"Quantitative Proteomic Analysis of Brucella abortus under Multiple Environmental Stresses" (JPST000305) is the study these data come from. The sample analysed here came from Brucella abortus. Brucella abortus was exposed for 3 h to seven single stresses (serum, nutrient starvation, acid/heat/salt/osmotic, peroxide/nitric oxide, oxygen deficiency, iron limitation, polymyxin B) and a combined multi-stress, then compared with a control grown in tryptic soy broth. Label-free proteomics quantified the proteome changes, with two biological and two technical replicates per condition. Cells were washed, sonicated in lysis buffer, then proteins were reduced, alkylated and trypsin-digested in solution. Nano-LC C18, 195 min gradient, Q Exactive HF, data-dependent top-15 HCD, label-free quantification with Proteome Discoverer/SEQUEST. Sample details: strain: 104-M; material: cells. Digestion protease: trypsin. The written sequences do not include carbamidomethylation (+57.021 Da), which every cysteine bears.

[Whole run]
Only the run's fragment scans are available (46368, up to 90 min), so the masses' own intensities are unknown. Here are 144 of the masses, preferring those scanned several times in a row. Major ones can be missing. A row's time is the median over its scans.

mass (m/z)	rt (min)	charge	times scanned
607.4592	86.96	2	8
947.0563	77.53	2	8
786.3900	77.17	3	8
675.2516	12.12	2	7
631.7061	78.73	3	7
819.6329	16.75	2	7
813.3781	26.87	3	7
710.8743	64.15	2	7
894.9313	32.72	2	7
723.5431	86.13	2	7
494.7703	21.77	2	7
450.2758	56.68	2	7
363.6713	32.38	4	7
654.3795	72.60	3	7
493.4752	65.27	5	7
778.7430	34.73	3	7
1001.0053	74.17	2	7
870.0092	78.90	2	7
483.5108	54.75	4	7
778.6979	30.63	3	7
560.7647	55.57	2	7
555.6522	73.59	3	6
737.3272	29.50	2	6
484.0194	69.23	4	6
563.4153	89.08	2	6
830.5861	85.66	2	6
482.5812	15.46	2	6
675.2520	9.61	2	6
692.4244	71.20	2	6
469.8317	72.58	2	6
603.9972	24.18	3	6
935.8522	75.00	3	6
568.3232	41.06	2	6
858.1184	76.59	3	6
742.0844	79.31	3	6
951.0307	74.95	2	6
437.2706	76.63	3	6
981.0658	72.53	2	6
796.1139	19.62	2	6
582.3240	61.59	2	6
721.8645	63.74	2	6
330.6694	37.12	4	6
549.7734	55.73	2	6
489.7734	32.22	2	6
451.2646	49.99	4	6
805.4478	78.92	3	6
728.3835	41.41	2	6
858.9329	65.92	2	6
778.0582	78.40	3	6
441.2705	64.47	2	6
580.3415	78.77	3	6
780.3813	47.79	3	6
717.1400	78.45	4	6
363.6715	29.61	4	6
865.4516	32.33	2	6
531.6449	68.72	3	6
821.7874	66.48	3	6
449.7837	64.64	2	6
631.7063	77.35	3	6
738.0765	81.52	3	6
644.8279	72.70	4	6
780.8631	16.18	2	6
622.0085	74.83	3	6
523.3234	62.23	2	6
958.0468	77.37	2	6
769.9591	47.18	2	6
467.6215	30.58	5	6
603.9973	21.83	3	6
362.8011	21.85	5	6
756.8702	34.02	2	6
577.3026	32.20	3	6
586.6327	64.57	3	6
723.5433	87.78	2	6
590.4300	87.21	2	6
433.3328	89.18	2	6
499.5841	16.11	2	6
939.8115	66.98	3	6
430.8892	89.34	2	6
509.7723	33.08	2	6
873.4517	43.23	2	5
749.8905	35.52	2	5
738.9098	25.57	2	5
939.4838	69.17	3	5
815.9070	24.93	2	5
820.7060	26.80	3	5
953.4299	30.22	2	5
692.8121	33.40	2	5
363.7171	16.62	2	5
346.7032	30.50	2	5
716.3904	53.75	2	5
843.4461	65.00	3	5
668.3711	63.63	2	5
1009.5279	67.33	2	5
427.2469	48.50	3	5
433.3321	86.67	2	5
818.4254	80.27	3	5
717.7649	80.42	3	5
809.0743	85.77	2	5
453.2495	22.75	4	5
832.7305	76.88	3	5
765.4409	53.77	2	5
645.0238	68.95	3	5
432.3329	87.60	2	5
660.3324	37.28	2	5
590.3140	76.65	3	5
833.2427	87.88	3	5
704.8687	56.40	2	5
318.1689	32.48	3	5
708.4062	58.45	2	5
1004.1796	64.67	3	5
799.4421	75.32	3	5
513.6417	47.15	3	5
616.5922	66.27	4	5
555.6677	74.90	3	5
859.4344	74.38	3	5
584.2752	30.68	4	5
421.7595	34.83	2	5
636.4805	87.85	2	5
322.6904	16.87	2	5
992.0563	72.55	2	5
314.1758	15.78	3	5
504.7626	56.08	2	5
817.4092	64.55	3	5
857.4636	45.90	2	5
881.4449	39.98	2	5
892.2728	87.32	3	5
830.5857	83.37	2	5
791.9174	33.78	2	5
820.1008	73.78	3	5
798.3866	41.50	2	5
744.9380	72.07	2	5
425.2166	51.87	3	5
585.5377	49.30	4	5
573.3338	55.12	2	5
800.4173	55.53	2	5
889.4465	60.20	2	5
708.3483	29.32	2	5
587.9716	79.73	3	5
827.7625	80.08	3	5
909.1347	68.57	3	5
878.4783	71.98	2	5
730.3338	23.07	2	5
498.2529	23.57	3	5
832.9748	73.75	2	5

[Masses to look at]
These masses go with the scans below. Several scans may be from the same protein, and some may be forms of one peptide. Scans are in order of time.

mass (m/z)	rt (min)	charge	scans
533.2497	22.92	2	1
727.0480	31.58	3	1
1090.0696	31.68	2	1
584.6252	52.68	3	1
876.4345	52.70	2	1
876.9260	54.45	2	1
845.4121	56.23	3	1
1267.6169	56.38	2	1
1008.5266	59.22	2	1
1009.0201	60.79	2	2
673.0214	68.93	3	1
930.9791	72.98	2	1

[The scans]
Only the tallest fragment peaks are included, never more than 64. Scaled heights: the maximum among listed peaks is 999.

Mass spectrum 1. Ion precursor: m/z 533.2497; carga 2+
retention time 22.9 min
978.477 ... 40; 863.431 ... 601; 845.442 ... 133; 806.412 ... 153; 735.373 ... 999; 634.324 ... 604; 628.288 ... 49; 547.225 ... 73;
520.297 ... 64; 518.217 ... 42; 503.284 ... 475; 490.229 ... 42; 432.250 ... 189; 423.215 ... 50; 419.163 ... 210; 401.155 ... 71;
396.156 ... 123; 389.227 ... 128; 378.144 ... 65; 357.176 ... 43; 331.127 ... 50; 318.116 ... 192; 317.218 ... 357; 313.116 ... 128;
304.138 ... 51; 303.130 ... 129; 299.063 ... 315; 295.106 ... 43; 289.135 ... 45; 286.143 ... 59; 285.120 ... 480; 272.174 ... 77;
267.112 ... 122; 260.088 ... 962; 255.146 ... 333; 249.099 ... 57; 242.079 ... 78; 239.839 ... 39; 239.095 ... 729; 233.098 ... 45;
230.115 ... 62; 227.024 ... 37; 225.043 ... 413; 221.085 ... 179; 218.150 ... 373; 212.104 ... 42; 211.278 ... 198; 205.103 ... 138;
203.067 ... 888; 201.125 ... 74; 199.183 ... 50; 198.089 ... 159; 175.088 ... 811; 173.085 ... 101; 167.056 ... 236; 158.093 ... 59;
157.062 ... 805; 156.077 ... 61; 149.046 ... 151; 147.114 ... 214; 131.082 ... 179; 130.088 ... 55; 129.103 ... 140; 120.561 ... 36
ID: SDGATMADVAK (very high, 99%)
Source protein: Parvulin-like PPIase (BruAb1_1145, Q57D00)
Marked peaks: 129.10: y_1-H2O, 130.09: y_1-NH3, 147.11: y_1, 201.13: y_2-NH3, 203.07: b_2, 205.10: int(TM-CO), 212.10: int(GAT-H2O), 218.15: y_2, 230.12: int(GAT), 233.10: int(TM), 242.08: b_3-H2O, 260.09: b_3, 286.14: int(ADV), 303.13: a_4, 313.12: b_4-H2O, 317.22: y_3, 331.13: b_4, 357.18: int(ADVA), 419.16: int(TMAD), 423.22: y_9-H2O(2+), 432.25: y_4, 503.28: y_5, 634.32: y_6, 735.37: y_7, 806.41: y_8, 863.43: y_9

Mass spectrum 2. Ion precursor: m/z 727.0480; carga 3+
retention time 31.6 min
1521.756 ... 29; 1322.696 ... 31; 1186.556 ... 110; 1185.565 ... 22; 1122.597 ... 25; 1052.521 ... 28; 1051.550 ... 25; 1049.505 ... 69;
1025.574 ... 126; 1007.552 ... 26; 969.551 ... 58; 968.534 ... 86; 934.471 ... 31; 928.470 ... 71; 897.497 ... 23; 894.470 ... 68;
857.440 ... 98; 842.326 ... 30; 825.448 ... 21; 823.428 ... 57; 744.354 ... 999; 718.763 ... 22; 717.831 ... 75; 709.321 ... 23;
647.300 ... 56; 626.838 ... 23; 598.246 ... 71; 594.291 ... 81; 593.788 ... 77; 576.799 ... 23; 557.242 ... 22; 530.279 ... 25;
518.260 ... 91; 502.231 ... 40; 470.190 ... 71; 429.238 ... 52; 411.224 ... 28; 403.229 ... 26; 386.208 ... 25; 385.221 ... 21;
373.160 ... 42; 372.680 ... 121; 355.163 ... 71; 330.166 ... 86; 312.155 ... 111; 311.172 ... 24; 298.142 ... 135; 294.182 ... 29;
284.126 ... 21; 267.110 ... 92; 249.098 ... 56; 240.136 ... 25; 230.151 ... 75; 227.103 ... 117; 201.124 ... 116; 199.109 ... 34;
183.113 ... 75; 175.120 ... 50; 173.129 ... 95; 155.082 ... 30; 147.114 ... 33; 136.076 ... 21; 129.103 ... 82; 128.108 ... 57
ID: VTEVTKPAAAGPEAIPEDQQK (very high, 99%)
Source protein: Parvulin-like PPIase (BruAb1_1145, Q57D00)
Marked peaks: 129.10: y_1-H2O, 147.11: y_1, 155.08: int(GP), 173.13: a_2, 183.11: b_2-H2O, 199.11: int(PE-CO), 201.12: b_2, 227.10: int(PE), 230.15: int(TK), 240.14: int(PAA), 284.13: int(GPE), 298.14: int(PEA), 311.17: int(PAAA), 312.16: b_3-H2O, 330.17: b_3, 355.16: int(AGPE), 372.68: y_6(2+), 385.22: y_3-H2O, 386.21: y_3-NH3, 403.23: y_3, 411.22: b_4-H2O, 429.24: b_4, 470.19: int(PEDQ), 518.26: y_4, 530.28: b_5, 598.25: int(PEDQQ), 647.30: y_5, 744.35: y_6, 857.44: y_7, 897.50: b_9, 928.47: y_8, 968.53: b_10, 1007.55: b_11-H2O, 1025.57: b_11, 1122.60: b_12, 1322.70: b_14, 1521.76: y_15

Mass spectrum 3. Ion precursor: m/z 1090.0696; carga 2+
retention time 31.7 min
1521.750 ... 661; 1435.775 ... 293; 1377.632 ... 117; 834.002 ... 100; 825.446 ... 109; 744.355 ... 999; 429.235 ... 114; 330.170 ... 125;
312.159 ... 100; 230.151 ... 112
Same neutral mass as scan 2, at another charge and at about the same time. Shared peaks include that scan's b_3, b_4, y_6 and y_15.
ID: VTEVTKPAAAGPEAIPEDQQK (low, 60%)
Source protein: Parvulin-like PPIase (BruAb1_1145, Q57D00), if the peptide is right
Marked peaks: 230.15: int(TK), 312.16: b_3-H2O, 330.17: b_3, 429.24: b_4, 744.36: y_6, 1435.78: b_15, 1521.75: y_15

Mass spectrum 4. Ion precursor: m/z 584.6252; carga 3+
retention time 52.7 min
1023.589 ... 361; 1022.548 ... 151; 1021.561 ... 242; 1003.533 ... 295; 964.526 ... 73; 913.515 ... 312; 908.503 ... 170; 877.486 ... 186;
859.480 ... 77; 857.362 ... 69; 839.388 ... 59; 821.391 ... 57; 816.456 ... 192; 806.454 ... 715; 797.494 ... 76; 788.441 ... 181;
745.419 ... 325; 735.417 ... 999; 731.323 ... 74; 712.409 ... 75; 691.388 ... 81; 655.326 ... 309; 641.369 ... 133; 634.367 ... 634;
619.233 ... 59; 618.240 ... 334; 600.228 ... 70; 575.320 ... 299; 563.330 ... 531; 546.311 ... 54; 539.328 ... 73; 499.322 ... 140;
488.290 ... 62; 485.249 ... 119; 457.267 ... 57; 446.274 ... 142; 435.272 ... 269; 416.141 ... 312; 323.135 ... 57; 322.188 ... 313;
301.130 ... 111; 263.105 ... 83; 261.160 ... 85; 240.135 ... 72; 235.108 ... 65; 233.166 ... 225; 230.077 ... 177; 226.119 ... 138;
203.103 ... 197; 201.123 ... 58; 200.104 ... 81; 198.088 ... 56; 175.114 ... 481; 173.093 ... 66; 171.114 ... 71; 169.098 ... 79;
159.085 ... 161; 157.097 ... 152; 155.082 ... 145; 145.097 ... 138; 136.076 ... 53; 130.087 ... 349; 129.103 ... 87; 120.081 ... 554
ID: TTNDADIGSAATAQIFR (very high, 99%)
Source protein: Parvulin-like PPIase (BruAb1_1145, Q57D00)
Marked peaks: 120.08: imm(F), 145.10: int(AT-CO), 155.08: int(AT-H2O), 171.11: int(IG), 173.09: int(AT), 200.10: int(AQ), 203.10: b_2, 230.08: int(ND), 233.17: int(IF-CO), 261.16: int(IF), 322.19: y_2, 416.14: int(NDAD), 435.27: y_3, 563.33: y_4, 600.23: b_6-H2O, 618.24: b_6, 634.37: y_5, 731.32: b_7, 735.42: y_6, 788.44: y_7-H2O, 806.45: y_7, 857.36: b_9-H2O, 859.48: y_8-H2O, 877.49: y_8, 964.53: y_9, 1003.53: y_10-H2O

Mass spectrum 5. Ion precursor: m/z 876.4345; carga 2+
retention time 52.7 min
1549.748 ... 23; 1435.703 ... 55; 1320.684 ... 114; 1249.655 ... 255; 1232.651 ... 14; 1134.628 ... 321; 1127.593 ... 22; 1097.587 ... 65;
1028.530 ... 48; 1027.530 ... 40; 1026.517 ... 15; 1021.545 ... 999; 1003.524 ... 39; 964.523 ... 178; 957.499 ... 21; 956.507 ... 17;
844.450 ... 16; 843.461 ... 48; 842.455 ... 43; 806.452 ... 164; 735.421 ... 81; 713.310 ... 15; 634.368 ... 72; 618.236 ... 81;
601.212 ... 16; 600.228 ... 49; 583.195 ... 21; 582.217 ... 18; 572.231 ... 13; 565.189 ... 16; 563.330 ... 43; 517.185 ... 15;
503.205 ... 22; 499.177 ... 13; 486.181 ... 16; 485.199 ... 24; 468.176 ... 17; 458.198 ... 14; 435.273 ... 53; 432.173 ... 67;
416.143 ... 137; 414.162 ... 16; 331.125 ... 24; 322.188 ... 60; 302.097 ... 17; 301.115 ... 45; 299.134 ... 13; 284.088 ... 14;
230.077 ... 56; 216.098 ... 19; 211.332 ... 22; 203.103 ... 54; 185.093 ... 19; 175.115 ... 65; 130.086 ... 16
Same neutral mass as scan 4, in a different charge state and at about the same time. Recurring here: that scan's b_6, y_2, y_3, y_4, y_5, y_6, y_7 and y_9.
ID: TTNDADIGSAATAQIFR (very high, 99%)
Source protein: Parvulin-like PPIase (BruAb1_1145, Q57D00)
Marked peaks: 185.09: b_2-H2O, 203.10: b_2, 216.10: int(TN), 230.08: int(ND), 299.13: b_3-H2O, 301.12: int(NDA), 302.10: int(DAD), 322.19: y_2, 331.13: int(TND), 414.16: b_4-H2O, 416.14: int(NDAD), 432.17: b_4, 435.27: y_3, 485.20: b_5-H2O, 486.18: b_5-NH3, 503.21: b_5, 563.33: y_4, 600.23: b_6-H2O, 601.21: b_6-NH3, 618.24: b_6, 634.37: y_5, 713.31: b_7-H2O, 735.42: y_6, 806.45: y_7, 964.52: y_9, 1003.52: y_10-H2O, 1021.55: y_10, 1134.63: y_11, 1249.66: y_12, 1320.68: y_13, 1549.75: y_15

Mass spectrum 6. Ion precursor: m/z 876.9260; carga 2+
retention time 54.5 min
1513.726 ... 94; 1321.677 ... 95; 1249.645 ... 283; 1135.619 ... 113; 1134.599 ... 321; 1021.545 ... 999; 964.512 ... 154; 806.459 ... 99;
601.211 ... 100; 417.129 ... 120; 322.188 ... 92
Against scan 5, this peptide measures about 0.98 Da heavier. The peaks in common include that scan's y_2, y_7, y_9, y_10 and y_12.
ID: TTN(+0.98)DADIGSAATAQIFR (high, 90%)
Source protein: Parvulin-like PPIase (BruAb1_1145, Q57D00)
Marked peaks: 322.19: y_2, 417.13: int(N(+0.98)DAD), 601.21: b_6-H2O, 806.46: y_7, 964.51: y_9, 1021.55: y_10, 1249.65: y_12

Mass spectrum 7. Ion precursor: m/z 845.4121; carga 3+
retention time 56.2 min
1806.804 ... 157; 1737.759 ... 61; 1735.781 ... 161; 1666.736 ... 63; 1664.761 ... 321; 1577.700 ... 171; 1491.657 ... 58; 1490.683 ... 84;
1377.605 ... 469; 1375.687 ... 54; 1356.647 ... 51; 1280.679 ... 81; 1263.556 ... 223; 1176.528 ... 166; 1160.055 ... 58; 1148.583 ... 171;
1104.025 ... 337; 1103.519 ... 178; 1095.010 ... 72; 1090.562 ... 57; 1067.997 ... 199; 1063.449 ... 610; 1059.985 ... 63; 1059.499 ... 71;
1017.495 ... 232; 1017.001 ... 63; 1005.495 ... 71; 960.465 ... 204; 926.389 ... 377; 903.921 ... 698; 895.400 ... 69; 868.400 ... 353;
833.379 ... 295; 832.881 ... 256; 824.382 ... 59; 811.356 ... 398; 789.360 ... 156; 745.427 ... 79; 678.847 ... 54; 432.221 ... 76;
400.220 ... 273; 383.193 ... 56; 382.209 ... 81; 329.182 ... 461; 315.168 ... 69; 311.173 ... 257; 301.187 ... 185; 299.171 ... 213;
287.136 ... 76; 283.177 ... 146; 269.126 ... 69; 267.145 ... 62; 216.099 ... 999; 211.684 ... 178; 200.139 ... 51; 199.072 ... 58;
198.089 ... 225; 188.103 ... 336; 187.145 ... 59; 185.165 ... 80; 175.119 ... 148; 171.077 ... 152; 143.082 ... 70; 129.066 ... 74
ID: NTLATNIAASSINSLHDSYEQER (very high, 99%)
Source protein: Parvulin-like PPIase (BruAb1_1145, Q57D00)
Marked peaks: 143.08: int(AA), 175.12: y_1, 188.10: a_2, 198.09: b_2-H2O, 199.07: b_2-NH3, 216.10: b_2, 287.14: y_2-NH3, 299.17: int(NIA), 301.19: a_3, 311.17: b_3-H2O, 315.17: int(SIN), 329.18: b_3, 382.21: b_4-H2O, 383.19: b_4-NH3, 400.22: b_4, 432.22: y_3, 789.36: y_13(2+), 811.36: y_6, 824.38: y_14-NH3(2+), 832.88: y_14(2+), 833.38: y_14(2+) isotope, 868.40: y_15(2+), 895.40: y_16-NH3(2+), 903.92: y_16(2+), 926.39: y_7, 960.47: y_17(2+), 1017.50: y_18(2+), 1059.50: y_19-NH3(2+), 1063.45: y_8, 1068.00: y_19(2+), 1095.01: y_20-NH3(2+), 1103.52: y_20(2+), 1104.03: y_20(2+) isotope, 1160.06: y_21(2+), 1176.53: y_9, 1263.56: y_10, 1377.61: y_11, 1490.68: y_12, 1577.70: y_13, 1664.76: y_14, 1735.78: y_15, 1806.80: y_16

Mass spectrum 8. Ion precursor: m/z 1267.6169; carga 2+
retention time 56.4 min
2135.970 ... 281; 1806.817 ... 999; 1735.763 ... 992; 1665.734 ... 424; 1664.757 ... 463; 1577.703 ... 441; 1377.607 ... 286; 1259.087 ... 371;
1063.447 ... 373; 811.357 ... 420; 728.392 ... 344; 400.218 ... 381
Same neutral mass as scan 7, in a different charge state and at about the same time. The peaks in common include scan 7's b_4, y_6, y_8, y_11, y_13, y_14, y_15 and y_16.
ID: NTLATNIAASSINSLHDSYEQER (high, 90%)
Source protein: Parvulin-like PPIase (BruAb1_1145, Q57D00)
Marked peaks: 400.22: b_4, 728.39: b_7, 811.36: y_6, 1063.45: y_8, 1259.09: precursor-NH3(2+), 1377.61: y_11, 1577.70: y_13, 1664.76: y_14, 1735.76: y_15, 1806.82: y_16

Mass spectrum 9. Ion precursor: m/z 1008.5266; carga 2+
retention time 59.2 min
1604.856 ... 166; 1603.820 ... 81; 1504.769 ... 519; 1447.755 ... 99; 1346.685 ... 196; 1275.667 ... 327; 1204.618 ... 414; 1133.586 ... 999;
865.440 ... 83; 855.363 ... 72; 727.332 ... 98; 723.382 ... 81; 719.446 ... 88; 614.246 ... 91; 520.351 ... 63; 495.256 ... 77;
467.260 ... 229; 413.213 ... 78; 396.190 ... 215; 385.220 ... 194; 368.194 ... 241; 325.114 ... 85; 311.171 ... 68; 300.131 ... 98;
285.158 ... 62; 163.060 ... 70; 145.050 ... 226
ID: GANGLVGTAAAPSDDAQILFK (very high, 99%)
Source protein: Parvulin-like PPIase (BruAb1_1145, Q57D00)
Marked peaks: 285.16: int(NGL), 300.13: b_4, 311.17: int(AAAP), 385.22: a_5, 396.19: b_5-NH3, 413.21: b_5, 495.26: b_6-NH3, 520.35: y_4, 614.25: int(PSDDAQ), 719.45: y_6, 723.38: b_9-H2O, 865.44: b_11-H2O, 1133.59: y_10, 1204.62: y_11, 1275.67: y_12, 1346.69: y_13, 1447.76: y_14, 1504.77: y_15, 1603.82: y_16

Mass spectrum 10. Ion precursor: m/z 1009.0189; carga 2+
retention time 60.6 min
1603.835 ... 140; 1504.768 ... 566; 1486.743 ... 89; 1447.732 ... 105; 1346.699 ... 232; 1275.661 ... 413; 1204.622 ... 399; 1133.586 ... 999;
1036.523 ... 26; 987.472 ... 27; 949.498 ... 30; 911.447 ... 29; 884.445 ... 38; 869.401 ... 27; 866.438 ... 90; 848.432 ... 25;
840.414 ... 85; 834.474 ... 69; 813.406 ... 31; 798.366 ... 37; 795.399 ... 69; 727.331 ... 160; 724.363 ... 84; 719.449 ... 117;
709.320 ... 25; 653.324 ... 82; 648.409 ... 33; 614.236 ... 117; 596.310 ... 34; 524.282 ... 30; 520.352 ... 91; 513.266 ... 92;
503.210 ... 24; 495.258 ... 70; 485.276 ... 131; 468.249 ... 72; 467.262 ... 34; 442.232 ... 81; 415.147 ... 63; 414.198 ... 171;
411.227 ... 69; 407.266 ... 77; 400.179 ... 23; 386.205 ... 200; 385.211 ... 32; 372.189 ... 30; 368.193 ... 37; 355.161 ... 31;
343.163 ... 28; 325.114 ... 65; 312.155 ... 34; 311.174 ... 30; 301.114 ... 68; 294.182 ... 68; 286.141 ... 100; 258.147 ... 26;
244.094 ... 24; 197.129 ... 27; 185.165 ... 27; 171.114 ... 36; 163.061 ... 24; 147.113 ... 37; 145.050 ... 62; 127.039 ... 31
Compared with scan 9, the neutral mass is about 0.98 Da heavier. Shared peaks include scan 9's y_6, y_10, y_11, y_12, y_13, y_14, y_15 and y_16. Shifted by that mass: scan 9's b_4 to 301.11, b_5 to 414.20.
ID: GAN(+0.98)GLVGTAAAPSDDAQILFK (high, 95%)
Source protein: Parvulin-like PPIase (BruAb1_1145, Q57D00)
Marked peaks: 147.11: y_1, 171.11: int(GL), 244.09: b_3, 258.15: int(VGT), 286.14: int(N(+0.98)GL), 294.18: y_2, 301.11: b_4, 311.17: int(AAAP), 385.21: int(N(+0.98)GLV), 386.21: a_5, 407.27: y_3, 414.20: b_5, 415.15: int(PSDD), 485.28: a_6, 495.26: b_6-H2O, 513.27: b_6, 520.35: y_4, 648.41: y_5, 653.32: b_8-H2O, 719.45: y_6, 795.40: b_10-H2O, 813.41: b_10, 834.47: y_7, 866.44: b_11-H2O, 884.45: b_11, 949.50: y_8, 1036.52: y_9, 1133.59: y_10, 1204.62: y_11, 1275.66: y_12, 1346.70: y_13, 1447.73: y_14, 1486.74: y_15-H2O, 1504.77: y_15, 1603.84: y_16

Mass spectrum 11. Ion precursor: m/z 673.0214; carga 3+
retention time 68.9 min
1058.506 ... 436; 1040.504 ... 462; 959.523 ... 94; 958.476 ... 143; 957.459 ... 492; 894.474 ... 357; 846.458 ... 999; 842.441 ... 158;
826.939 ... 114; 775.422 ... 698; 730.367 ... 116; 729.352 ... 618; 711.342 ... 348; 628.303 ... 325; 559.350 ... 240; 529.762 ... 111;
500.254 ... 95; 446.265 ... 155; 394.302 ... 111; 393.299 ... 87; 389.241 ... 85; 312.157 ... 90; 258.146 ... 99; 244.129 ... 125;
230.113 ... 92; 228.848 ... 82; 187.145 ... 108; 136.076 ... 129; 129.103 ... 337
ID: RVEDGATLDTIASELGLEK (very high, 99%)
Source protein: Parvulin-like PPIase (BruAb1_1145, Q57D00)
Marked peaks: 129.10: y_1-H2O, 230.11: int(GAT), 258.15: y_2-H2O, 389.24: y_3, 446.27: y_4, 500.25: b_4, 529.76: b_10(2+), 559.35: y_5, 628.30: b_6, 711.34: b_7-H2O, 729.35: b_7, 775.42: y_7, 842.44: b_8, 846.46: y_8, 957.46: b_9, 959.52: y_9, 1040.50: b_10-H2O, 1058.51: b_10

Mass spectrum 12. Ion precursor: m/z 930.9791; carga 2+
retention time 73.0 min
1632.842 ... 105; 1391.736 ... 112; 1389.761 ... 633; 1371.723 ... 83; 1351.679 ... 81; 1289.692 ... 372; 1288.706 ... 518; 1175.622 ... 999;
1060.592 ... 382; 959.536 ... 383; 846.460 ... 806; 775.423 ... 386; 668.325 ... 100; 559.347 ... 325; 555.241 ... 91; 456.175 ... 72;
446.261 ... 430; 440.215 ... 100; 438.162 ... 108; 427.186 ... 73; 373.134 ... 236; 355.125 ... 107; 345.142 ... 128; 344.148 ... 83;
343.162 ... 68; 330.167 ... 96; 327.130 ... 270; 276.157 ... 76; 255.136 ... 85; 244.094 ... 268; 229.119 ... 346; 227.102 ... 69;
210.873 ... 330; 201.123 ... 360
Compared with scan 11, this peptide measures about 156.10 Da lighter. Shared peaks include scan 11's y_4, y_5, y_7, y_8 and y_9. Shifted by that mass: that scan's b_4 to 344.15 (b_3 here).
ID: VEDGATLDTIASELGLEK (very high, 99%)
Source protein: Parvulin-like PPIase (BruAb1_1145, Q57D00)
Marked peaks: 201.12: a_2, 229.12: b_2, 244.09: int(DGA), 276.16: y_2, 330.17: int(TLD), 344.15: b_3, 345.14: int(DGAT), 373.13: int(EDGA), 446.26: y_4, 555.24: b_6-H2O, 559.35: y_5, 668.33: b_7-H2O, 775.42: y_7, 846.46: y_8, 959.54: y_9, 1060.59: y_10, 1175.62: y_11, 1288.71: y_12, 1389.76: y_13, 1632.84: y_16

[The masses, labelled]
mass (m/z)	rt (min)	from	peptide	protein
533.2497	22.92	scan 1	SDGATMADVAK	Parvulin-like PPIase (Q57D00)
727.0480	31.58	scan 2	VTEVTKPAAAGPEAIPEDQQK	Parvulin-like PPIase (Q57D00)
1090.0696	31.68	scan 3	VTEVTKPAAAGPEAIPEDQQK (uncertain)	Parvulin-like PPIase (Q57D00), if the peptide is right
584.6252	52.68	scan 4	TTNDADIGSAATAQIFR	Parvulin-like PPIase (Q57D00)
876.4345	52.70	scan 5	TTNDADIGSAATAQIFR	Parvulin-like PPIase (Q57D00)
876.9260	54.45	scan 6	TTN(+0.98)DADIGSAATAQIFR	Parvulin-like PPIase (Q57D00)
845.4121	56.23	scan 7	NTLATNIAASSINSLHDSYEQER	Parvulin-like PPIase (Q57D00)
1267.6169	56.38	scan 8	NTLATNIAASSINSLHDSYEQER	Parvulin-like PPIase (Q57D00)
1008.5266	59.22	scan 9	GANGLVGTAAAPSDDAQILFK	Parvulin-like PPIase (Q57D00)
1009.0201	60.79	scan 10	GAN(+0.98)GLVGTAAAPSDDAQILFK	Parvulin-like PPIase (Q57D00)
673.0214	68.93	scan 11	RVEDGATLDTIASELGLEK	Parvulin-like PPIase (Q57D00)
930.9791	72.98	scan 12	VEDGATLDTIASELGLEK	Parvulin-like PPIase (Q57D00)

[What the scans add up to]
- Scans 1, 2, 4, 5, 6, 7, 8, 9, 10, 11 and 12: 7 peptides of Parvulin-like PPIase (BruAb1_1145, Q57D00). These scans cover residues 372-405, 506-524 and 533-591 of its 628 residues. Scan 3 may belong here too.